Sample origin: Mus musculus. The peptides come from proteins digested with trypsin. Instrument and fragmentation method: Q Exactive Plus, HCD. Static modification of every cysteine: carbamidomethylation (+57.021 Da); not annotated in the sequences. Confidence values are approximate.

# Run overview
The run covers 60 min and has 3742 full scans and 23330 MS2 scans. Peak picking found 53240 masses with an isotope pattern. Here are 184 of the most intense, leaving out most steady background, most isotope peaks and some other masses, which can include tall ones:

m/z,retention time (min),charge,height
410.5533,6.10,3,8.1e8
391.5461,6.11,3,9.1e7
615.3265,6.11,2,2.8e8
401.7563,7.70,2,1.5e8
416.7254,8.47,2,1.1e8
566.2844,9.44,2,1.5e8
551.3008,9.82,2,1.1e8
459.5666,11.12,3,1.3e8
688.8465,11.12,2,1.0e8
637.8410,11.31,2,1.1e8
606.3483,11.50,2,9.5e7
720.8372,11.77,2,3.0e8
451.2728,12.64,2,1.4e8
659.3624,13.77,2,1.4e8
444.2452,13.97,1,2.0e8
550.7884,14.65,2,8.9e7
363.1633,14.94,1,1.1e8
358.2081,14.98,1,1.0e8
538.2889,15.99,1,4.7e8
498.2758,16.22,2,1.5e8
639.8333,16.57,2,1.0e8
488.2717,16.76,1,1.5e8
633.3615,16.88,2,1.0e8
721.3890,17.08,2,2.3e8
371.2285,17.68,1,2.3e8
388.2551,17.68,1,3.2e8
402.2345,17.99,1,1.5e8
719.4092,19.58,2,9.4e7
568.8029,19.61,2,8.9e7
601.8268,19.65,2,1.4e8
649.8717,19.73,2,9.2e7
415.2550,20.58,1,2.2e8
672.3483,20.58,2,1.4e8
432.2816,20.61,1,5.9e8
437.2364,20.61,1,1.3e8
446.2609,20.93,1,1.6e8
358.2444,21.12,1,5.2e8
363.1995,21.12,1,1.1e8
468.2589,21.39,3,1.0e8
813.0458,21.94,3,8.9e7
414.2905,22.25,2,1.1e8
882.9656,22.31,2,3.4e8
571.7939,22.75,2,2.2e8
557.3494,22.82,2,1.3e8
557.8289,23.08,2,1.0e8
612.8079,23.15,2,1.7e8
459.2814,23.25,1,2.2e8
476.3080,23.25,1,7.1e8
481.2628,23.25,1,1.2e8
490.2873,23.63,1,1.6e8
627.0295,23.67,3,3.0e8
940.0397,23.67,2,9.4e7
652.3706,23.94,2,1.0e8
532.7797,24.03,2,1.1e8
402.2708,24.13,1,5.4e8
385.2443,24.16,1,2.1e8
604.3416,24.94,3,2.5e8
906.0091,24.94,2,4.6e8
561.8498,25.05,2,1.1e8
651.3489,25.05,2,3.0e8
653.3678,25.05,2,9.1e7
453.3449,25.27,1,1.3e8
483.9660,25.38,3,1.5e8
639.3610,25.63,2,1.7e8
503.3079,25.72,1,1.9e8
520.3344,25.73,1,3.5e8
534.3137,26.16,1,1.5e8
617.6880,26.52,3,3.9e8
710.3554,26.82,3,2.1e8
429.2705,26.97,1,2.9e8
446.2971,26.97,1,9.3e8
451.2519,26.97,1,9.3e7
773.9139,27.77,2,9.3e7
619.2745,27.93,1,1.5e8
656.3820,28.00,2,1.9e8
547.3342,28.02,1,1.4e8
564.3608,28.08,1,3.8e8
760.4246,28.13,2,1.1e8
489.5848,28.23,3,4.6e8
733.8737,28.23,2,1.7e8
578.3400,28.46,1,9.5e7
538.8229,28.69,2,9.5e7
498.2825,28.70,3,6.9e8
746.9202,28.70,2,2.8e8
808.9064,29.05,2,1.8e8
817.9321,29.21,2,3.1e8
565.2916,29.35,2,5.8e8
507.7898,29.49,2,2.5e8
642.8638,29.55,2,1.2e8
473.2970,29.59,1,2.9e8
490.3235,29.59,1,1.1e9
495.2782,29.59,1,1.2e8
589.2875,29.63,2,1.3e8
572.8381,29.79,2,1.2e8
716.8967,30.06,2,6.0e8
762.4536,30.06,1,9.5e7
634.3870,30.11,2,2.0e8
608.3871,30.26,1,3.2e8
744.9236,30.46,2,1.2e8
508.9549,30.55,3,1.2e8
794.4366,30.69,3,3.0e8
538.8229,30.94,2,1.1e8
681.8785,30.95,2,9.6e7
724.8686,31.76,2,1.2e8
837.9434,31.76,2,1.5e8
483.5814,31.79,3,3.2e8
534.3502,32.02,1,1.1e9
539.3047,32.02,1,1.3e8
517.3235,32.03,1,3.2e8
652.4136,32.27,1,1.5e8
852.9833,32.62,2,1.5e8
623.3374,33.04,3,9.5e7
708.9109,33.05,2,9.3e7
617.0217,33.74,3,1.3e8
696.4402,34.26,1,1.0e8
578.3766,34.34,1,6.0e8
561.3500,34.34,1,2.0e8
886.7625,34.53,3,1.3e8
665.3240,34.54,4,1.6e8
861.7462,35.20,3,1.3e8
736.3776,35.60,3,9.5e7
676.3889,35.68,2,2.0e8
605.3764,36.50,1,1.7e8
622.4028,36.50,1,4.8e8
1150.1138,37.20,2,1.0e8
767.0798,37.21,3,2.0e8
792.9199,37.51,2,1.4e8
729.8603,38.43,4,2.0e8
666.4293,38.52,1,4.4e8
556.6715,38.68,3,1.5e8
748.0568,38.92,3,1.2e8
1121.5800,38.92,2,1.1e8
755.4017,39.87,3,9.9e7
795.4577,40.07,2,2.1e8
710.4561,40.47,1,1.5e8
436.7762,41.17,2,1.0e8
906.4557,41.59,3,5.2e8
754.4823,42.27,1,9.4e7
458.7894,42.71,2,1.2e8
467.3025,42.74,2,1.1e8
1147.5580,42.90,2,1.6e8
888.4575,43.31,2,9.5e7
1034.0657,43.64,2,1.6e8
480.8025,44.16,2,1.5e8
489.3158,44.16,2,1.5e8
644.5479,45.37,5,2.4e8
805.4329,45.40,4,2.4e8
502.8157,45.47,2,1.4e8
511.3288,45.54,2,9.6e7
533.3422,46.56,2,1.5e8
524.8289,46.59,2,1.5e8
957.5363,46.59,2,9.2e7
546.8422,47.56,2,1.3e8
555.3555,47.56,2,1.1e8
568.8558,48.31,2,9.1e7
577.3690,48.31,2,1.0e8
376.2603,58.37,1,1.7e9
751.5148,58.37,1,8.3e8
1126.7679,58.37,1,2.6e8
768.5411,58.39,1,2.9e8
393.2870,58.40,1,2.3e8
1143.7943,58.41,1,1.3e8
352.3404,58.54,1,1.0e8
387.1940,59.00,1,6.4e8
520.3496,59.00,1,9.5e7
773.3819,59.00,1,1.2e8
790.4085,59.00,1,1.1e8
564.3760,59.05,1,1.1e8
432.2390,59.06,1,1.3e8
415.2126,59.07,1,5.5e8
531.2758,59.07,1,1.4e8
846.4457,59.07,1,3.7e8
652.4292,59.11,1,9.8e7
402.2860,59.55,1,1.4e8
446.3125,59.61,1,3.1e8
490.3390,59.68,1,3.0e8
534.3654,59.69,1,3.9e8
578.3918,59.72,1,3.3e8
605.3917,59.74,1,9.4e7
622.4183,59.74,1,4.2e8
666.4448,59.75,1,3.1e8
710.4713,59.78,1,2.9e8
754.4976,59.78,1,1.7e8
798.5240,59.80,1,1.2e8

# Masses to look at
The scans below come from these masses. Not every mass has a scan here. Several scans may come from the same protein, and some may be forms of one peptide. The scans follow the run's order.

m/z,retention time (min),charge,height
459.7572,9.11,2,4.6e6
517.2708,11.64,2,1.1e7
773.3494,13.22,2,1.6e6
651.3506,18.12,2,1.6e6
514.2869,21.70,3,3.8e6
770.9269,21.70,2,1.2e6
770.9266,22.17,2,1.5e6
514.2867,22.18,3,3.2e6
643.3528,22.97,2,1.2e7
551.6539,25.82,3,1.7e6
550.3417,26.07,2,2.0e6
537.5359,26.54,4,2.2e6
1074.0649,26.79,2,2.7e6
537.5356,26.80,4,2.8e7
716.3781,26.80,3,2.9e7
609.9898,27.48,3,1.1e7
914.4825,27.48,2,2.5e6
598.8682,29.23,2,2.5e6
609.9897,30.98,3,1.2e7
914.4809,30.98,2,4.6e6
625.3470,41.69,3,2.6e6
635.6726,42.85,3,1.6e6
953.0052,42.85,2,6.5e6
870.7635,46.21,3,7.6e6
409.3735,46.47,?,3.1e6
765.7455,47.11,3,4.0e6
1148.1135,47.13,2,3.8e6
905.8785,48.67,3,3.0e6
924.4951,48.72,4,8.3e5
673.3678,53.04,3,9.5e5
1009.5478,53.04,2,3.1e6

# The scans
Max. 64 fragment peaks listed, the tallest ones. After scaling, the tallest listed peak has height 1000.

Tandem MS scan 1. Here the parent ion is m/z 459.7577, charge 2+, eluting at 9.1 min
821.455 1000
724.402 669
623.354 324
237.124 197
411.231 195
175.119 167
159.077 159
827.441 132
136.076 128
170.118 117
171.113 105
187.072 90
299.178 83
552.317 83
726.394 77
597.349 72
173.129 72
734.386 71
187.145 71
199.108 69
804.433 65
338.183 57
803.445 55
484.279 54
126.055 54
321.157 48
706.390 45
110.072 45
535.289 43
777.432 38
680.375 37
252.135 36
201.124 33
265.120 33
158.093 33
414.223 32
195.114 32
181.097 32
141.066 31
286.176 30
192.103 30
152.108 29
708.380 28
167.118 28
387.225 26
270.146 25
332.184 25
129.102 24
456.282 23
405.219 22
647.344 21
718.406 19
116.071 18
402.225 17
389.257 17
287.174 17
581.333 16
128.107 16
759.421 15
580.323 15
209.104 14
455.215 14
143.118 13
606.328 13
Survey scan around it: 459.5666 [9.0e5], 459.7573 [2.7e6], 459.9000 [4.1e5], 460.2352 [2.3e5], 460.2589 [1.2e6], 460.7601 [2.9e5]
Ion assignments: 175.119: y1 +R, 338.183: y2 +Y, 552.317: y3 +K(hib), 623.354: y4 +A, 724.402: y5 +T, 821.455: y6 +P, 411.231: y6^2+, 195.114: b2 +PP, 581.333: b5 +TAK(hib), 158.093: y1-17, 321.157: y2-17, 535.289: y3-17, 606.328: y4-17, 706.390: y5-18, 803.445: y6-18, 804.433: y6-17, 402.225: y6-18^2+, 167.118: a2, 171.113: int(PT-28), 181.097: int(PT-18), 199.108: int(PT), 252.135: int(PTA-18), 270.146: int(PTA), 286.176: int(AK(hib)), 387.225: int(TAK(hib)), 484.279: int(PTAK(hib)), 647.344: int(PTAK(hib)Y), 136.076: Y immonium
Interpretation: PPTAK(hib)YR - good
From: Syntaxin-binding protein 1 (Stxbp1, O08599)

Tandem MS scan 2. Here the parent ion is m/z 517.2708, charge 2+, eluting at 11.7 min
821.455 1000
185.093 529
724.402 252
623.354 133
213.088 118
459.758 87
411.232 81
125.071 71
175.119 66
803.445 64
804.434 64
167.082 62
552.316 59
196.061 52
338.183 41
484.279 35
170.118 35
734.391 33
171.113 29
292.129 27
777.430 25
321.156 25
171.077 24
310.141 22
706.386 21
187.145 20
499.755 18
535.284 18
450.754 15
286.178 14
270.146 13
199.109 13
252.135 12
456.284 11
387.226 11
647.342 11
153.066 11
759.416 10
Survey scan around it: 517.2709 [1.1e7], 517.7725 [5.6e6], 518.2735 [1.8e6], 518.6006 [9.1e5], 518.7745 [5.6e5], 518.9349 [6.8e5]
Relative to scan 1, the neutral mass is about 115.03 Da heavier. Shared peaks include that scan's y1, y2, y3, y4, y5, y6 and y6^2+. Moved by the same mass: that scan's b2 to 310.141 (b3 here).
Ion assignments: 175.119: y1 +R, 338.183: y2 +Y, 552.316: y3 +K(hib), 623.354: y4 +A, 724.402: y5 +T, 821.455: y6 +P, 411.232: y6^2+, 459.758: y7^2+ +P, 213.088: b2 +DP, 310.141: b3 +P, 321.156: y2-17, 535.284: y3-17, 706.386: y5-18, 803.445: y6-18, 804.434: y6-17, 450.754: y7-18^2+, 292.129: b3-18, 185.093: a2, 171.113: int(PT-28), 199.109: int(PT), 252.135: int(PTA-18), 270.146: int(PTA), 286.178: int(AK(hib)), 387.226: int(TAK(hib)), 484.279: int(PTAK(hib)), 647.342: int(PTAK(hib)Y)
Interpretation: DPPTAK(hib)YR - good
From: Syntaxin-binding protein 1 (Stxbp1, O08599)

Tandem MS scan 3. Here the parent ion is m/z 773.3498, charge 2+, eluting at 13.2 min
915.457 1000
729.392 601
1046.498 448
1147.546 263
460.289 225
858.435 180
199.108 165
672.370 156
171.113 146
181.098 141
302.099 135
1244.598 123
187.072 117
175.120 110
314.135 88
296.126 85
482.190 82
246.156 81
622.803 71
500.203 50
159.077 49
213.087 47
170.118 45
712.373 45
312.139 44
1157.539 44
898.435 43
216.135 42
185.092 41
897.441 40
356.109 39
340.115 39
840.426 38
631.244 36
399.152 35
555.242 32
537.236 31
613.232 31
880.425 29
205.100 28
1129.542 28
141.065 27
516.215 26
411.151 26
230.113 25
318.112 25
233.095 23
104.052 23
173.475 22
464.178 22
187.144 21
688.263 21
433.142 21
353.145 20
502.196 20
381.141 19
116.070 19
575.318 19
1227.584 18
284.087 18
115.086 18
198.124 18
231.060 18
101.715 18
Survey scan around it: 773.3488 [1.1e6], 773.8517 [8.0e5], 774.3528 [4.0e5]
Ion assignments: 175.120: y1 +R, 246.156: y2 +A, 460.289: y3 +K(hib), 575.318: y4 +D, 672.370: y5 +P, 729.392: y6 +G, 858.435: y7 +E, 915.457: y8 +G, 1046.498: y9 +M, 1147.546: y10 +T, 1244.598: y11 +P, 622.803: y11^2+, 187.072: b2 +AD, 302.099: b3 +D, 399.152: b4 +P, 500.203: b5 +T, 631.244: b6 +M, 688.263: b7 +G, 840.426: y7-18, 897.441: y8-18, 898.435: y8-17, 1129.542: y10-18, 284.087: b3-18, 381.141: b4-18, 482.190: b5-18, 613.232: b6-18, 159.077: a2, 171.113: int(PT-28), 181.098: int(PT-18), 185.092: int(DP-28), 199.108: int(PT), 205.100: int(TM-28), 213.087: int(DP), 231.060: int(DD), 233.095: int(TM), 296.126: int(DPT-18), 314.135: int(DPT), 318.112: int(MGE), 516.215: int(PTMGE), 104.052: M immonium
Interpretation: ADDPTMGEGPDK(hib)AR - good
From: Syntaxin-binding protein 1 (Stxbp1, O08599)

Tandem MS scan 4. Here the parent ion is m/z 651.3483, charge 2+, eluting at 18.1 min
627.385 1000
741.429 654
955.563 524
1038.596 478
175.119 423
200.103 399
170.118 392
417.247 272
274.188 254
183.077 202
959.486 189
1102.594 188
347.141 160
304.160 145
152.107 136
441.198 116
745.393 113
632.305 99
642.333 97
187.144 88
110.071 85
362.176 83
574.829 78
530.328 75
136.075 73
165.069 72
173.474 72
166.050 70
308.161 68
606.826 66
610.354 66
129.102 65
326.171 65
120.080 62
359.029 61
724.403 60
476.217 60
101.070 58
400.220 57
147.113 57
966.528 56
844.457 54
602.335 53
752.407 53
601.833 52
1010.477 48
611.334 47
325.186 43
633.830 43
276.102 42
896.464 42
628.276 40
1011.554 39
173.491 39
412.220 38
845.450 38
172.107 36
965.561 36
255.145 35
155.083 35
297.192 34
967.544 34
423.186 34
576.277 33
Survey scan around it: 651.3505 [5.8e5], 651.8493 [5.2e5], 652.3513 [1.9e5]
Ion assignments: 175.119: y1 +R, 304.160: y2 +E, 417.247: y3 +L, 530.328: y4 +I, 627.385: y5 +P, 741.429: y6 +N, 955.563: y7 +K(hib), 1102.594: y8 +M(ox), 200.103: b2 +AQ, 347.141: b3 +M(ox), 400.220: y3-17, 610.354: y5-17, 724.403: y6-17, 1038.596: y8-64, 606.826: y9-18^2+, 183.077: b2-17, 172.107: a2, 276.102: int(QM(ox)), 325.186: int(NPI), 362.176: int(M(ox)K(hib)), 476.217: int(M(ox)K(hib)N), 101.070: Q immonium
Interpretation: AQM(ox)K(hib)NPILER - good
From: Syntaxin-binding protein 1 (Stxbp1, O08599)

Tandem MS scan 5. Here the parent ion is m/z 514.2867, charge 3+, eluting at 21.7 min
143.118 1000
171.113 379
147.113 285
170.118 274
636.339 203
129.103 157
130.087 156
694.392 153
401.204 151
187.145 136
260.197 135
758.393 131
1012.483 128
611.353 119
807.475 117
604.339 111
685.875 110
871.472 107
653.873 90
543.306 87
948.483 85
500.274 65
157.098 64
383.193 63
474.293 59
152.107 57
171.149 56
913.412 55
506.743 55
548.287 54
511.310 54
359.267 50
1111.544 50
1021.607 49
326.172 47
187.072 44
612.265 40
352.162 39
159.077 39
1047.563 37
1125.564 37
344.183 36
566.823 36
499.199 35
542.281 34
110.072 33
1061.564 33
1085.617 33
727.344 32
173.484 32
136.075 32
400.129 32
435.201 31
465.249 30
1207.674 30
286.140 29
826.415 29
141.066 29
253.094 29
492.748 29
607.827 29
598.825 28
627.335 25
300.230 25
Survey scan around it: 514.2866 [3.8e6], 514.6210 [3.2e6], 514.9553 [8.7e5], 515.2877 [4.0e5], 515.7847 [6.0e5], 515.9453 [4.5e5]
Ion assignments: 147.113: y1 +K, 260.197: y2 +I, 359.267: y3 +V, 474.293: y4 +D, 611.353: y5 +H, 758.393: y6 +M(ox), 871.472: y7 +I, 1085.617: y8 +K(hib), 543.306: y8^2+, 607.827: y9^2+ +E, 636.339: y10^2+ +G, 685.875: y11^2+ +V, 171.113: b2 +AV, 129.103: y1-18, 130.087: y1-17, 694.392: y6-64, 807.475: y7-64, 1021.607: y8-64, 511.310: y8-64^2+, 598.825: y9-18^2+, 1207.674: y10-64, 604.339: y10-64^2+, 627.335: y10-18^2+, 653.873: y11-64^2+, 143.118: a2, 157.098: int(VG), 159.077: int(GE-28), 187.072: int(GE), 253.094: int(HD), 286.140: int(VGE), 326.172: int(EK(hib)-18), 344.183: int(EK(hib)), 352.162: int(HDV), 383.193: int(GEK(hib)-18), 400.129: int(M(ox)HD), 401.204: int(GEK(hib)), 465.249: int(HDVI), 499.199: int(M(ox)HDV), 500.274: int(VGEK(hib)), 110.072: H immonium
Interpretation: AVVGEK(hib)IM(ox)HDVIK - good
From: Syntaxin-binding protein 1 (Stxbp1, O08599)

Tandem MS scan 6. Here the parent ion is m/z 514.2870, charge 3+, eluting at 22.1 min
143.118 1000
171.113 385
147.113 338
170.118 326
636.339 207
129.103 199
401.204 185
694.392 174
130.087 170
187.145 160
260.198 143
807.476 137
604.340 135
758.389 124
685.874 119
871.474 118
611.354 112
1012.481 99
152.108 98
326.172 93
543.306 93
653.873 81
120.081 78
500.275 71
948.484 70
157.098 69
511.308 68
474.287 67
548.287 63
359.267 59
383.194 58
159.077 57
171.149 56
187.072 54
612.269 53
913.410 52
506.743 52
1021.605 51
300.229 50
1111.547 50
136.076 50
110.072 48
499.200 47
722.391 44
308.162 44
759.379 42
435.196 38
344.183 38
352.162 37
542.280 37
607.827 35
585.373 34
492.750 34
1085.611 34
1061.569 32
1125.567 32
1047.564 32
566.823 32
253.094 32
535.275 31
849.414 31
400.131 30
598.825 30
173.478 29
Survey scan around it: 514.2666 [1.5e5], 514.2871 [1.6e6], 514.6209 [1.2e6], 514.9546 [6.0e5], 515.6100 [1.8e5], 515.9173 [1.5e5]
Same precursor as scan 5 and at about the same time. Recurring here: scan 5's y5, y6, y7, y8, y8^2+, y9^2+, y10^2+ and y11^2+.
Ion assignments: 147.113: y1 +K, 260.198: y2 +I, 359.267: y3 +V, 611.354: y5 +HD, 758.389: y6 +M(ox), 871.474: y7 +I, 1085.611: y8 +K(hib), 543.306: y8^2+, 607.827: y9^2+ +E, 636.339: y10^2+ +G, 685.874: y11^2+ +V, 171.113: b2 +AV, 129.103: y1-18, 130.087: y1-17, 694.392: y6-64, 807.476: y7-64, 1021.605: y8-64, 511.308: y8-64^2+, 598.825: y9-18^2+, 604.340: y10-64^2+, 653.873: y11-64^2+, 143.118: a2, 157.098: int(VG), 159.077: int(GE-28), 187.072: int(GE), 253.094: int(HD), 326.172: int(EK(hib)-18), 344.183: int(EK(hib)), 352.162: int(HDV), 383.194: int(GEK(hib)-18), 400.131: int(M(ox)HD), 401.204: int(GEK(hib)), 499.200: int(M(ox)HDV), 500.275: int(VGEK(hib)), 110.072: H immonium
Interpretation: AVVGEK(hib)IM(ox)HDVIK - good
From: Syntaxin-binding protein 1 (Stxbp1, O08599)

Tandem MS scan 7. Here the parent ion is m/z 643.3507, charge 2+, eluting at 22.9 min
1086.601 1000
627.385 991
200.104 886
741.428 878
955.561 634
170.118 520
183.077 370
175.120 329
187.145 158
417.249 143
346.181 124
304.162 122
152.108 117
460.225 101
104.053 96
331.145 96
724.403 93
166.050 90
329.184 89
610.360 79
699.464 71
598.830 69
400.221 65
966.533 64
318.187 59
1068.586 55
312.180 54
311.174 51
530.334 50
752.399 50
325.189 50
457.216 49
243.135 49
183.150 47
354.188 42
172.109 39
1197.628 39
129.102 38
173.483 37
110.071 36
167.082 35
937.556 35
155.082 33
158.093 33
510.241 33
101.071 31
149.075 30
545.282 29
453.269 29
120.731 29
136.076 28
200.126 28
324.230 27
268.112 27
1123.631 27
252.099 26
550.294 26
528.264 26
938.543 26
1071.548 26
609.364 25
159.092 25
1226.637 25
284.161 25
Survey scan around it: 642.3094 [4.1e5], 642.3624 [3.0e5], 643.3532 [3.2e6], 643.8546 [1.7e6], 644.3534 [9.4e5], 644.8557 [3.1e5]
Relative to scan 4, the neutral mass is about 16.00 Da lighter. The peaks in common include scan 4's b2, y1, y2, y3, y4, y5, y6 and y7. Shifted by that mass: that scan's b3 to 331.145, y8 to 1086.601.
Ion assignments: 175.120: y1 +R, 304.162: y2 +E, 417.249: y3 +L, 530.334: y4 +I, 627.385: y5 +P, 741.428: y6 +N, 955.561: y7 +K(hib), 1086.601: y8 +M, 200.104: b2 +AQ, 331.145: b3 +M, 545.282: b4 +K(hib), 158.093: y1-17, 400.221: y3-17, 610.360: y5-17, 724.403: y6-17, 937.556: y7-18, 938.543: y7-17, 1068.586: y8-18, 1197.628: y9-17, 598.830: y9-18^2+, 183.077: b2-17, 172.109: a2, 243.135: int(LE), 318.187: int(MK(hib)-28), 324.230: int(PIL), 325.189: int(NPI), 329.184: int(K(hib)N), 346.181: int(MK(hib)), 460.225: int(MK(hib)N), 101.071: Q immonium, 104.053: M immonium
Interpretation: AQMK(hib)NPILER - good
From: Syntaxin-binding protein 1 (Stxbp1, O08599)

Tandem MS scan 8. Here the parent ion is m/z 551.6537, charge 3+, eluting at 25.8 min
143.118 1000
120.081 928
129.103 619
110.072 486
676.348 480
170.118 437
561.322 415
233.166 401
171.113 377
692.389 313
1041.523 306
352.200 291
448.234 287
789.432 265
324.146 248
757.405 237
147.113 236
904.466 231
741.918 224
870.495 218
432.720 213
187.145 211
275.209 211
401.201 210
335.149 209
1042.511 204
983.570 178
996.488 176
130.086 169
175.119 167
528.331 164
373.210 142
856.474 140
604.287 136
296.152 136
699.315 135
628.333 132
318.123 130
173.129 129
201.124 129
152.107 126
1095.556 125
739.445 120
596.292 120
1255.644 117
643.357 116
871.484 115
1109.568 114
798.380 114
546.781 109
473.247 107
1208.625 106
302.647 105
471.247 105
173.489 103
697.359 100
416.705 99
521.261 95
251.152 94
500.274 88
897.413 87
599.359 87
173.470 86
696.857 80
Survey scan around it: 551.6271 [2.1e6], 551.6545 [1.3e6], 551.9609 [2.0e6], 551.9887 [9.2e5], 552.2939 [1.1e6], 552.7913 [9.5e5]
Against scan 6, this peptide measures about 112.10 Da heavier. Recurring here: that scan's b2 and y1. Shifted by that mass, divided by the ion's charge: that scan's y6 to 870.495 (y7 here), y7 to 983.570 (y8 here), y8^2+ to 599.359 (y9^2+ here), y10^2+ to 692.389 (y11^2+ here), y11^2+ to 741.918 (y12^2+ here).
Ion assignments: 147.113: y1 +K, 275.209: y2 +K, 739.445: y6, 870.495: y7 +M, 983.570: y8 +I, 599.359: y9^2+ +K(hib), 692.389: y11^2+ +GE, 741.918: y12^2+ +V, 171.113: b2 +AV, 129.103: y1-18, 130.086: y1-17, 143.118: a2, 401.201: int(GEK(hib)), 500.274: int(VGEK(hib)), 110.072: H immonium
Interpretation: AVVGEK(hib)IMHDVIKK - good
From: Syntaxin-binding protein 1 (Stxbp1, O08599)

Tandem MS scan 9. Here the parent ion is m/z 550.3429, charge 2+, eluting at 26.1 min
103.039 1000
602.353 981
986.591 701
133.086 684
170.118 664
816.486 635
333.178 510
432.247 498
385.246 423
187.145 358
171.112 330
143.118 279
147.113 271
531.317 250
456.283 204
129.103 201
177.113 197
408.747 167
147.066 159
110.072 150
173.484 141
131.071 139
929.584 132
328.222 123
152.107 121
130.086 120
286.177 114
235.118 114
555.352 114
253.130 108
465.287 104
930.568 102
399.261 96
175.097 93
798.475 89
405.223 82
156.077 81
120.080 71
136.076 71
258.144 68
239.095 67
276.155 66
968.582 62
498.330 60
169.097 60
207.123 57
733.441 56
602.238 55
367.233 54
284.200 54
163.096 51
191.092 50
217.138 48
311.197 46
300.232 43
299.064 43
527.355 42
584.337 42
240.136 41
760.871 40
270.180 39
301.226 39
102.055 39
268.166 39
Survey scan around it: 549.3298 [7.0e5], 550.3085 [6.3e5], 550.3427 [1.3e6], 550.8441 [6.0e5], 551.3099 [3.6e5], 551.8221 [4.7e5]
Ion assignments: 147.113: y1 +K, 276.155: y2 +E, 333.178: y3 +G, 432.247: y4 +V, 531.317: y5 +V, 602.353: y6 +A, 816.486: y7 +K(hib), 408.747: y7^2+, 465.287: y8^2+ +L, 986.591: y9 +G, 171.112: b2 +IG, 284.200: b3 +L, 498.330: b4 +K(hib), 129.103: y1-18, 130.086: y1-17, 258.144: y2-18, 584.337: y6-18, 798.475: y7-18, 456.283: y8-18^2+, 968.582: y9-18, 143.118: a2, 270.180: int(AVV), 286.177: int(K(hib)A), 300.232: int(LK(hib)-28), 328.222: int(LK(hib)), 385.246: int(GLK(hib)), 399.261: int(LK(hib)A), 102.055: E immonium
Interpretation: IGLK(hib)AVVGEK - fair / LGLK(hib)AVVGEK - speculative
The I/L forms fit the peaks equally well.
From: Syntaxin-binding protein 1 (Stxbp1, O08599) (or a close relative)

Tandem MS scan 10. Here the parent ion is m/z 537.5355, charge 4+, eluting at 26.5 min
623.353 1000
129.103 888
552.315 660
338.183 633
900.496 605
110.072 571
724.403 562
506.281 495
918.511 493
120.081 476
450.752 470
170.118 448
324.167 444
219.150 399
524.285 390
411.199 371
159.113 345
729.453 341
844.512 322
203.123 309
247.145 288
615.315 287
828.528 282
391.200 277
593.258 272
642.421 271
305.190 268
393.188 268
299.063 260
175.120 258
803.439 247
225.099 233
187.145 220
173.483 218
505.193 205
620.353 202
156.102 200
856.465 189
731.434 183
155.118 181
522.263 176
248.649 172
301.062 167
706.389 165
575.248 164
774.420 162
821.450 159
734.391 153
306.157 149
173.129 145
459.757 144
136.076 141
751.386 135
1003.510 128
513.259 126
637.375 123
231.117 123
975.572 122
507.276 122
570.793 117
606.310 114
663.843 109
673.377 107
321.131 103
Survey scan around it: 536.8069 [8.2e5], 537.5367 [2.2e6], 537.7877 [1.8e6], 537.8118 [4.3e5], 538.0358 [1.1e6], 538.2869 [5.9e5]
Relative to scan 2, this peptide measures about 1113.59 Da heavier. Shared peaks include that scan's y1, y2, y3, y4, y6 and y7^2+.
Ion assignments: 175.120: y1 +R, 338.183: y2 +Y, 552.315: y3 +K(hib), 623.353: y4 +A, 821.450: y6 +PT, 918.511: y7 +P, 459.757: y7^2+, 324.167: b3 +SVH, 411.199: b4 +S, 524.285: b5 +L, 637.375: b6 +I, 724.403: b7 +S, 615.315: b11^2+, 663.843: b12^2+ +P, 803.439: y6-18, 900.496: y7-18, 450.752: y7-18^2+, 306.157: b3-18, 393.188: b4-18, 506.281: b5-18, 706.389: b7-18, 606.310: b11-18^2+, 159.113: a2, 225.099: int(HS), 391.200: int(DFK), 110.072: H immonium, 120.081: F immonium, 136.076: Y immonium
Interpretation: SVHSLISDFKDPPTAK(hib)YR - good
From: Syntaxin-binding protein 1 (Stxbp1, O08599)

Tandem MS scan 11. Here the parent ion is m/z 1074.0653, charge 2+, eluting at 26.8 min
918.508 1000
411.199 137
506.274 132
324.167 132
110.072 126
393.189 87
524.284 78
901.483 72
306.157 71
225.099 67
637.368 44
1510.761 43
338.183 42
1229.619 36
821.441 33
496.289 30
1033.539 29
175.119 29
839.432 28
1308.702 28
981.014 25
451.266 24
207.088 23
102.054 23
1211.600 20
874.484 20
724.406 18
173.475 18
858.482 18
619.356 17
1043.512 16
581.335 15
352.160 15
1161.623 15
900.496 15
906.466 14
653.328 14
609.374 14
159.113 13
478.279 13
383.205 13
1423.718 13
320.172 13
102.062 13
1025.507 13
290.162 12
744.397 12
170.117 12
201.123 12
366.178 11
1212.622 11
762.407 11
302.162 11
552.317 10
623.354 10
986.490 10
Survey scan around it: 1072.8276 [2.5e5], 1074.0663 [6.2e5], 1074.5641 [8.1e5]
Same neutral mass as scan 10, in a different charge state and at about the same time. Recurring here: scan 10's b5, b6, b7, y1, y2, y3, y4 and y7.
Ion assignments: 175.119: y1 +R, 338.183: y2 +Y, 552.317: y3 +K(hib), 623.354: y4 +A, 918.508: y7 +PPT, 1033.539: y8 +D, 1161.623: y9 +K, 1308.702: y10 +F, 1510.761: y12 +SD, 981.014: y16^2+, 324.167: b3 +SVH, 411.199: b4 +S, 524.284: b5 +L, 637.368: b6 +I, 724.406: b7 +S, 839.432: b8 +D, 986.490: b9 +F, 1229.619: b11 +KD, 1423.718: b13 +PP, 320.172: y2-18, 900.496: y7-18, 901.483: y7-17, 306.157: b3-18, 393.189: b4-18, 506.274: b5-18, 619.356: b6-18, 1211.600: b11-18, 159.113: a2, 383.205: a4, 496.289: a5, 609.374: a6, 201.123: int(SL), 207.088: int(HS-18), 225.099: int(HS), 451.266: int(HSLI), 581.335: int(PPTAK(hib)), 744.397: int(PPTAK(hib)Y), 110.072: H immonium
Interpretation: SVHSLISDFKDPPTAK(hib)YR - good
From: Syntaxin-binding protein 1 (Stxbp1, O08599)

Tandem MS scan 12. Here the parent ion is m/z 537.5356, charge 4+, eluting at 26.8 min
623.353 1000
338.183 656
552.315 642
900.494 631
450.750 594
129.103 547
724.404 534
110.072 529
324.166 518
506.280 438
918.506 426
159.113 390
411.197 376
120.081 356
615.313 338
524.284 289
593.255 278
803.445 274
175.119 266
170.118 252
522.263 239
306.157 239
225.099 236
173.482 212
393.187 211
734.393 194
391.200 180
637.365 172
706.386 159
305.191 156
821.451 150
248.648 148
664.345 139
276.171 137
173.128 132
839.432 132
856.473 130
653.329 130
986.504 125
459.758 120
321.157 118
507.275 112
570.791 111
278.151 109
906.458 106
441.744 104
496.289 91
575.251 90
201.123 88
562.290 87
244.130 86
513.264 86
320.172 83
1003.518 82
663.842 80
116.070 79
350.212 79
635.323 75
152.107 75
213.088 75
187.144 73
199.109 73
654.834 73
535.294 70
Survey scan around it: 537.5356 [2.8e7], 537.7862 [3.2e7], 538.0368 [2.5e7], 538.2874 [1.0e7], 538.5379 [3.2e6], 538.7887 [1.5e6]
The same precursor as scan 10 and at about the same time. Recurring here: that scan's b12^2+, y1, y2, y3, y4, y6, y7 and y7^2+.
Ion assignments: 175.119: y1 +R, 338.183: y2 +Y, 552.315: y3 +K(hib), 623.353: y4 +A, 821.451: y6 +PT, 918.506: y7 +P, 459.758: y7^2+, 324.166: b3 +SVH, 411.197: b4 +S, 524.284: b5 +L, 637.365: b6 +I, 724.404: b7 +S, 839.432: b8 +D, 986.504: b9 +F, 615.313: b11^2+ +KD, 663.842: b12^2+ +P, 320.172: y2-18, 321.157: y2-17, 535.294: y3-17, 803.445: y6-18, 900.494: y7-18, 450.750: y7-18^2+, 306.157: b3-18, 393.187: b4-18, 506.280: b5-18, 706.386: b7-18, 654.834: b12-18^2+, 159.113: a2, 496.289: a5, 173.128: int(SL-28), 199.109: int(PT), 201.123: int(SL), 213.088: int(DP), 225.099: int(HS), 244.130: int(KD), 276.171: int(FK), 391.200: int(DFK), 110.072: H immonium, 120.081: F immonium
Interpretation: SVHSLISDFKDPPTAK(hib)YR - good
From: Syntaxin-binding protein 1 (Stxbp1, O08599)

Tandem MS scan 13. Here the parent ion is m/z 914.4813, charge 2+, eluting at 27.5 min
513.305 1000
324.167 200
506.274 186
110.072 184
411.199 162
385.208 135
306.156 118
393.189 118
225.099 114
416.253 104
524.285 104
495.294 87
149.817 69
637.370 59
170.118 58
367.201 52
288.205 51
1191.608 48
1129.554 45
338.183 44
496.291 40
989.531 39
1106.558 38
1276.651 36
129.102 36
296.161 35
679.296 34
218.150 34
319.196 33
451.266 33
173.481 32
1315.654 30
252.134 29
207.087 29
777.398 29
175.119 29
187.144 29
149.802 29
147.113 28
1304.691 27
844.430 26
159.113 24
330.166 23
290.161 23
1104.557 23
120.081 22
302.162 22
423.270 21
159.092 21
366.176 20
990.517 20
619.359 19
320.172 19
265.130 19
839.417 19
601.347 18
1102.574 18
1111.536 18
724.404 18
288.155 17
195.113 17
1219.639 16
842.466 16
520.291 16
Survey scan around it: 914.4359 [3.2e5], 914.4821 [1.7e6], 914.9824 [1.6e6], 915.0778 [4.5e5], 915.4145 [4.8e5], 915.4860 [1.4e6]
Compared with scan 10, this peptide measures about 319.16 Da lighter. Shared peaks include that scan's b3, b4, b5, b6 and b7.
Ion assignments: 147.113: y1 +K, 218.150: y2 +A, 319.196: y3 +T, 416.253: y4 +P, 513.305: y5 +P, 842.466: y7 +K(hib)D, 989.531: y8 +F, 1104.557: y9 +D, 1191.608: y10 +S, 1304.691: y11 +I, 324.167: b3 +SVH, 411.199: b4 +S, 524.285: b5 +L, 637.370: b6 +I, 724.404: b7 +S, 839.417: b8 +D, 1315.654: b11 +FK(hib)D, 129.102: y1-18, 495.294: y5-18, 306.156: b3-18, 393.189: b4-18, 506.274: b5-18, 619.359: b6-18, 159.113: a2, 496.291: a5, 195.113: int(PP), 207.087: int(HS-18), 225.099: int(HS), 296.161: int(PPT), 320.172: int(HSL-18), 330.166: int(K(hib)D), 338.183: int(HSL), 367.201: int(PPTA), 451.266: int(HSLI), 110.072: H immonium, 120.081: F immonium
Interpretation: SVHSLISDFK(hib)DPPTAK - good
From: Syntaxin-binding protein 1 (Stxbp1, O08599)

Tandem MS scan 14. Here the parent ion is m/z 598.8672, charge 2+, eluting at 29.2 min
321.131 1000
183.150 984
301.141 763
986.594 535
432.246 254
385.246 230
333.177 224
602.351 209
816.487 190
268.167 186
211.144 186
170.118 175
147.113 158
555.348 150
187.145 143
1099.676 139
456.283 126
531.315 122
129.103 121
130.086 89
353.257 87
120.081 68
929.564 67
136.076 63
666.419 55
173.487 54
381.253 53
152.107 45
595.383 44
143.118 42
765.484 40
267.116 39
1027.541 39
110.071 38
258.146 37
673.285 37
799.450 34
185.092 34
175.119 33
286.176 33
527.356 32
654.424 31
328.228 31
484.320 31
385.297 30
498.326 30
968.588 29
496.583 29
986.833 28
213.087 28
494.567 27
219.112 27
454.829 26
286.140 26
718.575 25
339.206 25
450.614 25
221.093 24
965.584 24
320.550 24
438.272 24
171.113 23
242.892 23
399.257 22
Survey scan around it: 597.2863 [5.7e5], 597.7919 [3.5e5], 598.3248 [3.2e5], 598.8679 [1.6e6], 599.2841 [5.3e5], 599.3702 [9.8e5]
Ion assignments: 147.113: y1 +K, 333.177: y3 +GE, 432.246: y4 +V, 531.315: y5 +V, 602.351: y6 +A, 816.487: y7 +K(hib), 929.564: y8 +L, 986.594: y9 +G, 1099.676: y10 +I, 211.144: b2 +PI, 268.167: b3 +G, 381.253: b4 +L, 595.383: b5 +K(hib), 666.419: b6 +A, 765.484: b7 +V, 129.103: y1-18, 130.086: y1-17, 258.146: y2-18, 799.450: y7-17, 456.283: y8-18^2+, 968.588: y9-18, 183.150: a2, 353.257: a4, 143.118: int(IG-28), 171.113: int(IG), 286.140: int(VGE), 286.176: int(K(hib)A), 385.246: int(GLK(hib)), 399.257: int(LK(hib)A), 498.326: int(IGLK(hib))
Interpretation: PIGLK(hib)AVVGEK - fair / PLGLK(hib)AVVGEK - speculative
The I/L forms fit the peaks equally well.
From: Syntaxin-binding protein 1 (Stxbp1, O08599) (or a close relative)

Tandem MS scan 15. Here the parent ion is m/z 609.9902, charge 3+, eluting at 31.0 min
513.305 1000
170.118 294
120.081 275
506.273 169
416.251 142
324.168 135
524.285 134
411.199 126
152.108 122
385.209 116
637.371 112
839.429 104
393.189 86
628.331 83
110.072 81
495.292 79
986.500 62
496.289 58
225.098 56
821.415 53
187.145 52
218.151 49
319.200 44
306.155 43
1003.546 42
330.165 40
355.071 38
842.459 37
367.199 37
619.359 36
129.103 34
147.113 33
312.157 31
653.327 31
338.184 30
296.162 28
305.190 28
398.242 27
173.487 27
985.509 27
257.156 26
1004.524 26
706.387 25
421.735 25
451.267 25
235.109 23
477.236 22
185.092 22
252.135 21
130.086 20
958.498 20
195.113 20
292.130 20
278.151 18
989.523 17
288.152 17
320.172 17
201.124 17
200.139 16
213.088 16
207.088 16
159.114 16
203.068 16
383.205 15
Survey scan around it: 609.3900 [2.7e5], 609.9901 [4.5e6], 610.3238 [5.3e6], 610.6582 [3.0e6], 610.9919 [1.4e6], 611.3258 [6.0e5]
Same neutral mass as scan 13, in a different charge state, but 4 min later. The peaks in common include scan 13's b8, y1, y2, y3, y4, y5, y7 and y8.
Ion assignments: 147.113: y1 +K, 218.151: y2 +A, 319.200: y3 +T, 416.251: y4 +P, 513.305: y5 +P, 257.156: y5^2+, 628.331: y6 +D, 842.459: y7 +K(hib), 421.735: y7^2+, 989.523: y8 +F, 324.168: b3 +SVH, 411.199: b4 +S, 524.285: b5 +L, 637.371: b6 +I, 839.429: b8 +SD, 986.500: b9 +F, 129.103: y1-18, 130.086: y1-17, 200.139: y2-18, 201.124: y2-17, 398.242: y4-18, 495.292: y5-18, 306.155: b3-18, 393.189: b4-18, 506.273: b5-18, 619.359: b6-18, 706.387: b7-18, 159.114: a2, 383.205: a4, 496.289: a5, 958.498: a9, 185.092: int(DP-28), 195.113: int(PP), 203.068: int(SD), 207.088: int(HS-18), 213.088: int(DP), 225.098: int(HS), 278.151: int(PPT-18), 296.162: int(PPT), 320.172: int(HSL-18), 330.165: int(K(hib)D), 338.184: int(HSL), 367.199: int(PPTA), 451.267: int(HSLI), 477.236: int(DFK(hib)), 110.072: H immonium, 120.081: F immonium
Interpretation: SVHSLISDFK(hib)DPPTAK - good
From: Syntaxin-binding protein 1 (Stxbp1, O08599)

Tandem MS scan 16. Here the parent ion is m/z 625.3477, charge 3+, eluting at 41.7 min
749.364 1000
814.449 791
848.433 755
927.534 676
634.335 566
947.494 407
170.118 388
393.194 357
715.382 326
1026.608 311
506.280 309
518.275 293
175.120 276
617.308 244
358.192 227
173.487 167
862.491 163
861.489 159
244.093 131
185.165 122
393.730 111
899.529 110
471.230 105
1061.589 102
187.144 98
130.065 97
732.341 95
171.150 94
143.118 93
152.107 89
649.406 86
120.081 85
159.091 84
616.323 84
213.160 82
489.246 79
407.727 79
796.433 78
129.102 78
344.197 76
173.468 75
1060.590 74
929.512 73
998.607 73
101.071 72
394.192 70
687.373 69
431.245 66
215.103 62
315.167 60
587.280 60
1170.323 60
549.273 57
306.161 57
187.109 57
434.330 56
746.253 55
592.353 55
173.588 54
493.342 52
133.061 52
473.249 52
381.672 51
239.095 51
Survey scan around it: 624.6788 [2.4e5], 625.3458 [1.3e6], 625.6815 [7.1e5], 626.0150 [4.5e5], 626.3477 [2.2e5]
Ion assignments: 175.120: y1 +R, 306.161: y2 +M, 393.194: y3 +S, 506.280: y4 +L, 634.335: y5 +Q, 749.364: y6 +D, 848.433: y7 +V, 947.494: y8 +V, 1060.590: y9 +L, 315.167: b3 +KGE, 715.382: b5 +WK(hib), 358.192: b5^2+, 814.449: b6 +V, 407.727: b6^2+, 927.534: b7 +L, 1026.608: b8 +V, 489.246: y4-17, 616.323: y5-18, 617.308: y5-17, 732.341: y6-17, 796.433: b6-18, 998.607: a8, 185.165: int(VL-28), 187.109: int(VD-28), 213.160: int(VL), 215.103: int(VD), 244.093: int(DQ), 587.280: int(GEWK(hib)), 101.071: Q immonium, 159.091: W immonium
Interpretation: KGEWK(hib)VLVVDQLSMR - good
From: Syntaxin-binding protein 1 (Stxbp1, O08599)

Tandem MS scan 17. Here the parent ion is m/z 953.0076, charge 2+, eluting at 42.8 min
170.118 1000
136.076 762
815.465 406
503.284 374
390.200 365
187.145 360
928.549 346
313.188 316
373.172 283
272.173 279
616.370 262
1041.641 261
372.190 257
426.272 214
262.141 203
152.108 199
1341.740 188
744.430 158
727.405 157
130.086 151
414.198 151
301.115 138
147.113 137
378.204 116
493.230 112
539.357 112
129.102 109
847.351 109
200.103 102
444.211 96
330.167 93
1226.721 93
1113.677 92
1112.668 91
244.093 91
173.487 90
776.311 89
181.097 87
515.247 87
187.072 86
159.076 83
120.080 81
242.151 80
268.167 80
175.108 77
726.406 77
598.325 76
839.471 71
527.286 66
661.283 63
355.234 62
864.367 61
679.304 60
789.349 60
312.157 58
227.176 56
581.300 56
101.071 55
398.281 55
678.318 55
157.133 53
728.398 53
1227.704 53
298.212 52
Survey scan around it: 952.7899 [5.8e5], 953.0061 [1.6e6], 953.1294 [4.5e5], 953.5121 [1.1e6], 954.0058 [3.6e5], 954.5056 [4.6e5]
Ion assignments: 147.113: y1 +K, 262.141: y2 +D, 390.200: y3 +Q, 503.284: y4 +I, 616.370: y5 +L, 744.430: y6 +Q, 815.465: y7 +A, 928.549: y8 +L, 1041.641: y9 +L, 1112.668: y10 +A, 1226.721: y11 +N, 1341.740: y12 +D, 187.072: b2 +GE, 679.304: b5 +YK(hib)D, 864.367: b7 +NA, 581.300: b10^2+ +LLA, 129.102: y1-18, 130.086: y1-17, 372.190: y3-18, 373.172: y3-17, 726.406: y6-18, 727.405: y6-17, 661.283: b5-18, 776.311: b6-17, 847.351: b7-17, 159.076: a2, 200.103: int(AQ), 227.176: int(LL), 242.151: int(QL), 244.093: int(QD), 298.212: int(ALL), 301.115: int(DNA), 313.188: int(LAQ), 330.167: int(K(hib)D), 355.234: int(QLI), 378.204: int(YK(hib)), 414.198: int(DNAL), 426.272: int(LLAQ), 444.211: int(K(hib)DN), 493.230: int(YK(hib)D), 515.247: int(K(hib)DNA), 101.071: Q immonium, 136.076: Y immonium, 1113.677: y10 isotope
Interpretation: GEYK(hib)DNALLAQLIQDK - good
From: Syntaxin-binding protein 1 (Stxbp1, O08599)

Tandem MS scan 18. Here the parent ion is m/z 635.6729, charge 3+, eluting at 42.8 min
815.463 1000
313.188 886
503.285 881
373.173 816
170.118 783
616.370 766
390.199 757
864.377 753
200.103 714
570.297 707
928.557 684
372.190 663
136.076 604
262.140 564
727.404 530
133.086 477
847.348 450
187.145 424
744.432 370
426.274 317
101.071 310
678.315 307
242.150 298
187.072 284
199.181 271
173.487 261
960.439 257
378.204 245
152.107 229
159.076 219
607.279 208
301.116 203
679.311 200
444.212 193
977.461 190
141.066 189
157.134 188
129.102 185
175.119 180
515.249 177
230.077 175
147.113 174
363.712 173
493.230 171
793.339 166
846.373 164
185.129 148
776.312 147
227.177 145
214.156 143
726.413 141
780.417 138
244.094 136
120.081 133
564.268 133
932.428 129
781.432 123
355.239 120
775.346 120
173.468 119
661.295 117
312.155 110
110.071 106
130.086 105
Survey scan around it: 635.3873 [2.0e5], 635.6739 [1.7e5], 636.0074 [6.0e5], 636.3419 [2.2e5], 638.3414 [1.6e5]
The same neutral mass as scan 17, in a different charge state and at about the same time. Shared peaks include scan 17's y1, y2, y3, y4, y5, y6, y7 and y8.
Ion assignments: 147.113: y1 +K, 262.140: y2 +D, 390.199: y3 +Q, 503.285: y4 +I, 616.370: y5 +L, 744.432: y6 +Q, 815.463: y7 +A, 928.557: y8 +L, 187.072: b2 +GE, 564.268: b4 +YK(hib), 793.339: b6 +DN, 864.377: b7 +A, 977.461: b8 +L, 129.102: y1-18, 130.086: y1-17, 372.190: y3-18, 373.173: y3-17, 726.413: y6-18, 727.404: y6-17, 363.712: y6-18^2+, 776.312: b6-17, 846.373: b7-18, 847.348: b7-17, 960.439: b8-17, 159.076: a2, 157.134: int(AL-28), 185.129: int(AL), 199.181: int(LL-28), 200.103: int(AQ), 214.156: int(QL-28), 227.177: int(LL), 230.077: int(DN), 242.150: int(QL), 244.094: int(QD), 301.116: int(DNA), 313.188: int(LAQ), 378.204: int(YK(hib)), 426.274: int(LLAQ), 444.212: int(K(hib)DN), 493.230: int(YK(hib)D), 515.249: int(K(hib)DNA), 101.071: Q immonium, 136.076: Y immonium
Interpretation: GEYK(hib)DNALLAQLIQDK - good
From: Syntaxin-binding protein 1 (Stxbp1, O08599)

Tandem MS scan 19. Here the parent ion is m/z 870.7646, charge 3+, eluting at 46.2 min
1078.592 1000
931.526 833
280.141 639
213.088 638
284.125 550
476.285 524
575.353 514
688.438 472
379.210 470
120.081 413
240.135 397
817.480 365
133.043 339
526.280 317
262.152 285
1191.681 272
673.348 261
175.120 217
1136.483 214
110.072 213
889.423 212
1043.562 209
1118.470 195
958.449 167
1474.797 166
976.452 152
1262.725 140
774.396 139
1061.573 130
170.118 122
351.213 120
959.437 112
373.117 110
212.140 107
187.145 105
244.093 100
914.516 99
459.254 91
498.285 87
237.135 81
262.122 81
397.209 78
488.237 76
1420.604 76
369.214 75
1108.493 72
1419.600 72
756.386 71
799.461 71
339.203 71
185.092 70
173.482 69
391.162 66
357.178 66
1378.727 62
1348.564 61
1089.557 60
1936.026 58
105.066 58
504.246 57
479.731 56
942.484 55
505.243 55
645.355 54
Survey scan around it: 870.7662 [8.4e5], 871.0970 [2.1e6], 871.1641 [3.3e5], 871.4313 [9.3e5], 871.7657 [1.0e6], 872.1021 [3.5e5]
Ion assignments: 175.120: y1 +R, 262.152: y2 +S, 476.285: y3 +K(hib), 575.353: y4 +V, 688.438: y5 +L, 817.480: y6 +E, 931.526: y7 +N, 1078.592: y8 +F, 1191.681: y9 +L, 1262.725: y10 +A, 1474.797: y12 +PD, 280.141: b3 +AAH, 379.210: b4 +V, 526.280: b5 +F, 673.348: b6 +F, 774.396: b7 +T, 889.423: b8 +D, 976.452: b9 +S, 1136.483: b10 +C, 1348.564: b12 +PD, 1419.600: b13 +A, 459.254: y3-17, 1061.573: y8-17, 756.386: b7-18, 958.449: b9-18, 479.731: b9-18^2+, 1118.470: b10-18, 351.213: a4, 498.285: a5, 645.355: a6, 1108.493: a10, 185.092: int(PD-28), 213.088: int(PD), 237.135: int(HV), 244.093: int(NE), 284.125: int(PDA), 357.178: int(NEL), 373.117: int(CPD), 391.162: int(FNE), 397.209: int(PDAL), 504.246: int(LFNE), 110.072: H immonium, 120.081: F immonium, 133.043: C(cam) immonium, 1420.604: b13 isotope
Interpretation: AAHVFFTDSCPDALFNELVK(hib)SR - good
From: Syntaxin-binding protein 1 (Stxbp1, O08599)

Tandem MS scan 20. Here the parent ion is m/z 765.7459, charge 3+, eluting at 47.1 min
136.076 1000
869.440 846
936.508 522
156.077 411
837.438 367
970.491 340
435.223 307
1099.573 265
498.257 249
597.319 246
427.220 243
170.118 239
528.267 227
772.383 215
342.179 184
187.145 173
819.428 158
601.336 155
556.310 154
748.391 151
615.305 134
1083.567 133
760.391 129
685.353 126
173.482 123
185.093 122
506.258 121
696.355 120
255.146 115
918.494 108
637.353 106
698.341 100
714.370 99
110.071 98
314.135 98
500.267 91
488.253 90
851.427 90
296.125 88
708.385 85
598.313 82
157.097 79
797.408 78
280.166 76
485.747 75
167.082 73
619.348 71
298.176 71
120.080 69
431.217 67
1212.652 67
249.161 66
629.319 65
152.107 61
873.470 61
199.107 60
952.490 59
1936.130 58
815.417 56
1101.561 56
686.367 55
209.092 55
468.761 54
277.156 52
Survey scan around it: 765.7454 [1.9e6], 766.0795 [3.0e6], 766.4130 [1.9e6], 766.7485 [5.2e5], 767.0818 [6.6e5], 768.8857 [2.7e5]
Ion assignments: 156.077: y1 +H, 255.146: y2 +V, 342.179: y3 +S, 556.310: y4 +K(hib), 685.353: y5 +E, 772.383: y6 +S, 869.440: y7 +P, 435.223: y7^2+, 970.491: y8 +T, 485.747: y8^2+, 1083.567: y9 +I, 637.353: b6, 837.438: b8 +EA, 936.508: b9 +V, 1099.573: b10 +Y, 1212.652: b11 +L, 851.427: y7-18, 209.092: b2-18, 506.258: b5-18, 619.348: b6-18, 748.391: b7-18, 819.428: b8-18, 918.494: b9-18, 199.107: a2, 157.097: int(PS-28), 167.082: int(PS-18), 185.093: int(PS), 249.161: int(YL-28), 277.156: int(YL), 280.166: int(LPS-18), 296.125: int(PSE-18), 298.176: int(LPS), 314.135: int(PSE), 427.220: int(PSLE), 431.217: int(SEK(hib)), 498.257: int(PSLEA), 528.267: int(PSEK(hib)), 714.370: int(PSEK(hib)SV), 110.071: H immonium, 136.076: Y immonium
Interpretation: EPLPSLEAVYLITPSEK(hib)SVH - good
From: Syntaxin-binding protein 1 (Stxbp1, O08599)

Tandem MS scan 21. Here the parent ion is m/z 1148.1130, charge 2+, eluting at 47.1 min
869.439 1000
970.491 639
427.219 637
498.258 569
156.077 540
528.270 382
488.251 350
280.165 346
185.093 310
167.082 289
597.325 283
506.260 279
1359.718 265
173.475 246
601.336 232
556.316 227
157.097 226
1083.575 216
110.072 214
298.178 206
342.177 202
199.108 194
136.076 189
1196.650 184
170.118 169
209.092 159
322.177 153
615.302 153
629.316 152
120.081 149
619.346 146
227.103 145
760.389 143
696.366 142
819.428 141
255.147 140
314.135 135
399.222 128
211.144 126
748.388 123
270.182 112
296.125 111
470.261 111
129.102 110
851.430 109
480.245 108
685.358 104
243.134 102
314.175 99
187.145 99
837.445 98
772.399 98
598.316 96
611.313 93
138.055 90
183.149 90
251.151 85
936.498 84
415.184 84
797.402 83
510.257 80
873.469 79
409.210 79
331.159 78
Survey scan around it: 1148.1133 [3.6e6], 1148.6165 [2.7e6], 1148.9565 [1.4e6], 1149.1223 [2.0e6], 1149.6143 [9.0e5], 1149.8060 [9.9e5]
Same neutral mass as scan 20, in a different charge state and at about the same time. Recurring here: scan 20's y1, y2, y3, y4, y5, y7, y8 and y9.
Ion assignments: 156.077: y1 +H, 255.147: y2 +V, 342.177: y3 +S, 556.316: y4 +K(hib), 685.358: y5 +E, 869.439: y7 +PS, 970.491: y8 +T, 1083.575: y9 +I, 1196.650: y10 +L, 1359.718: y11 +Y, 227.103: b2 +EP, 837.445: b8, 936.498: b9 +V, 851.430: y7-18, 209.092: b2-18, 322.177: b3-18, 506.260: b5-18, 619.346: b6-18, 748.388: b7-18, 819.428: b8-18, 199.108: a2, 157.097: int(PS-28), 167.082: int(PS-18), 183.149: int(PL-28), 185.093: int(PS), 211.144: int(PL), 243.134: int(LE), 280.165: int(LPS-18), 296.125: int(PSE-18), 298.178: int(LPS), 314.135: int(PSE), 399.222: int(ITPS), 415.184: int(TPSE), 427.219: int(PSLE), 498.258: int(PSLEA), 528.270: int(PSEK(hib)), 597.325: int(PSLEAV), 615.302: int(PSEK(hib)S), 110.072: H immonium, 136.076: Y immonium
Interpretation: EPLPSLEAVYLITPSEK(hib)SVH - good
From: Syntaxin-binding protein 1 (Stxbp1, O08599)

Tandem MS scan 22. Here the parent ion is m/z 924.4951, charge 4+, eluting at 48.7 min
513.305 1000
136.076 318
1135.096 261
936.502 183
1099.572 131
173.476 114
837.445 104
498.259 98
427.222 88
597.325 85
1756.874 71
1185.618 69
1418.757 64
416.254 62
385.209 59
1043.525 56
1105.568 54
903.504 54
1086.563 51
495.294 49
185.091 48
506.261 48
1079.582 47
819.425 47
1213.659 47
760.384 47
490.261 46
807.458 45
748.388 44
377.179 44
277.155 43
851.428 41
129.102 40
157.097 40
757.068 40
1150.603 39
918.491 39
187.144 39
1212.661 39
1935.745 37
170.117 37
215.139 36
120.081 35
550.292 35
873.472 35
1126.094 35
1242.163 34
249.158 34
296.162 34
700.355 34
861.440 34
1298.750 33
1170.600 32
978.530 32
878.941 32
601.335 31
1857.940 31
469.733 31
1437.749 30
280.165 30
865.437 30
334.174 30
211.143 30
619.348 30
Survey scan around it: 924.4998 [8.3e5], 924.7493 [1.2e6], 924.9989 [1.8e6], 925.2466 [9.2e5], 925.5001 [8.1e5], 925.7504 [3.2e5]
Ion assignments: 416.254: y4, 513.305: y5 +P, 903.504: y8 +FKD, 1105.568: y10 +SD, 1418.757: y13 +SLI, 978.530: y17^2+, 1086.563: y19^2+ +SE, 1135.096: y20^2+ +P, 757.068: y20^3+, 1185.618: y21^2+ +T, 1242.163: y22^2+ +I, 837.445: b8, 936.502: b9 +V, 1099.572: b10 +Y, 1212.661: b11 +L, 129.102: y1-18, 495.294: y5-18, 1126.094: y20-18^2+, 506.261: b5-18, 619.348: b6-18, 748.388: b7-18, 819.425: b8-18, 918.491: b9-18, 187.144: int(IT-28), 215.139: int(IT), 277.155: int(YL), 296.162: int(PPT), 427.222: int(PSLE), 498.259: int(PSLEA), 597.325: int(PSLEAV), 120.081: F immonium, 136.076: Y immonium, 1213.659: b11 isotope
Interpretation: EPLPSLEAVYLITPSEK(hib)SVHSLISDFKDPPTAK - speculative
From: Syntaxin-binding protein 1 (Stxbp1, O08599), if the peptide is right

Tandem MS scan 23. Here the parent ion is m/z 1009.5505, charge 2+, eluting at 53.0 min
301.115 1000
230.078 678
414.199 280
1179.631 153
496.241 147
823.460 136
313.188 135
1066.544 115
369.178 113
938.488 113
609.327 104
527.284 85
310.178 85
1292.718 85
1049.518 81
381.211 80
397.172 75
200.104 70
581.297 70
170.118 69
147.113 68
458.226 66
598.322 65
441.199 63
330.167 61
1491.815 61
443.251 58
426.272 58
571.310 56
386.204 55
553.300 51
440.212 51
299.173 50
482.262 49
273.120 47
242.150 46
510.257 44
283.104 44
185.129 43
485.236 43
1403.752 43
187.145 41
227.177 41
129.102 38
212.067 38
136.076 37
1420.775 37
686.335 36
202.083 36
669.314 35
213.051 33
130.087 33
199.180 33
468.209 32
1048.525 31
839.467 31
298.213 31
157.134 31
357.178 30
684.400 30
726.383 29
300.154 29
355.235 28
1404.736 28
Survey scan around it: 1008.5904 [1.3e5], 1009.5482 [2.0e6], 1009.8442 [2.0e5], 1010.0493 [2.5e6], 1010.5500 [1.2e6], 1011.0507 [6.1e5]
Ion assignments: 147.113: y1 +K, 310.178: y2 +Y, 381.211: y3 +A, 496.241: y4 +D, 609.327: y5 +L, 823.460: y6 +K(hib), 938.488: y7 +D, 1066.544: y8 +Q, 1179.631: y9 +I, 1292.718: y10 +L, 1420.775: y11 +Q, 1491.815: y12 +A, 230.078: b2 +DN, 301.115: b3 +A, 414.199: b4 +L, 527.284: b5 +L, 598.322: b6 +A, 726.383: b7 +Q, 839.467: b8 +L, 129.102: y1-18, 130.087: y1-17, 1049.518: y8-17, 1403.752: y11-17, 212.067: b2-18, 213.051: b2-17, 283.104: b3-18, 397.172: b4-17, 510.257: b5-17, 581.297: b6-17, 202.083: a2, 273.120: a3, 386.204: a4, 157.134: int(AL-28), 185.129: int(AL), 199.180: int(LL-28), 200.104: int(AQ), 227.177: int(LL), 242.150: int(QL), 298.213: int(ALL), 299.173: int(NAL), 300.154: int(LDA), 313.188: int(LAQ), 330.167: int(DK(hib)), 355.235: int(QLI), 357.178: int(IQD), 426.272: int(LLAQ), 443.251: int(DK(hib)L), 458.226: int(QDK(hib)), 571.310: int(IQDK(hib)), 136.076: Y immonium
Interpretation: DNALLAQLIQDK(hib)LDAYK - good
From: Syntaxin-binding protein 1 (Stxbp1, O08599)

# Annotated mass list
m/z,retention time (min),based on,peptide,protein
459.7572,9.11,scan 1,PPTAK(hib)YR,Stxbp1
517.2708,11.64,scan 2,DPPTAK(hib)YR,Stxbp1
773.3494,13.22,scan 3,ADDPTMGEGPDK(hib)AR,Stxbp1
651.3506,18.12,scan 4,AQM(ox)K(hib)NPILER,Stxbp1
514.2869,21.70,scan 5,AVVGEK(hib)IM(ox)HDVIK,Stxbp1
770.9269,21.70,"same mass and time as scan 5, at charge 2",AVVGEK(hib)IM(ox)HDVIK,Stxbp1
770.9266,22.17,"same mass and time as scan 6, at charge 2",AVVGEK(hib)IM(ox)HDVIK,Stxbp1
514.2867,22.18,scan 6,AVVGEK(hib)IM(ox)HDVIK,Stxbp1
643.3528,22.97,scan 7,AQMK(hib)NPILER,Stxbp1
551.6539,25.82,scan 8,AVVGEK(hib)IMHDVIKK,Stxbp1
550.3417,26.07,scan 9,IGLK(hib)AVVGEK (I or L uncertain),Stxbp1 (or a close relative)
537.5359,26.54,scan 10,SVHSLISDFKDPPTAK(hib)YR,Stxbp1
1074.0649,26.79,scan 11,SVHSLISDFKDPPTAK(hib)YR,Stxbp1
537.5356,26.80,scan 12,SVHSLISDFKDPPTAK(hib)YR,Stxbp1
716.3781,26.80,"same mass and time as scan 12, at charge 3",SVHSLISDFKDPPTAK(hib)YR,Stxbp1
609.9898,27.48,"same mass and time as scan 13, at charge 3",SVHSLISDFK(hib)DPPTAK,Stxbp1
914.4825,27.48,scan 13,SVHSLISDFK(hib)DPPTAK,Stxbp1
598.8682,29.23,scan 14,PIGLK(hib)AVVGEK (I or L uncertain),Stxbp1 (or a close relative)
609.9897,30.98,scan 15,SVHSLISDFK(hib)DPPTAK,Stxbp1
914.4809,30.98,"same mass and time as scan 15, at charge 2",SVHSLISDFK(hib)DPPTAK,Stxbp1
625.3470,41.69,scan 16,KGEWK(hib)VLVVDQLSMR,Stxbp1
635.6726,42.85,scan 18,GEYK(hib)DNALLAQLIQDK,Stxbp1
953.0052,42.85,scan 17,GEYK(hib)DNALLAQLIQDK,Stxbp1
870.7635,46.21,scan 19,AAHVFFTDSCPDALFNELVK(hib)SR,Stxbp1
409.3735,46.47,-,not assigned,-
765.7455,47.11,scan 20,EPLPSLEAVYLITPSEK(hib)SVH,Stxbp1
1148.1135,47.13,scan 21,EPLPSLEAVYLITPSEK(hib)SVH,Stxbp1
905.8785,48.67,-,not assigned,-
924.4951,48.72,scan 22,EPLPSLEAVYLITPSEK(hib)SVHSLISDFKDPPTAK (only a guess),"Stxbp1, if the peptide is right"
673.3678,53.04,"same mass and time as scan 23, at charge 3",DNALLAQLIQDK(hib)LDAYK,Stxbp1
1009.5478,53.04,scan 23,DNALLAQLIQDK(hib)LDAYK,Stxbp1

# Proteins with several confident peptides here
- Scans 1, 2, 3, 4, 5, 6, 7, 8, 9, 10, 11, 12, 13, 14, 15, 16, 17, 18, 19, 20, 21 and 23: 15 peptides of Syntaxin-binding protein 1 (Stxbp1, O08599). These scans cover residues 3-21, 25-39, 66-122, 162-171 and 193-227 of its 594 residues. 2 of the peptides could also come from a close relative. Scan 22 may belong here too.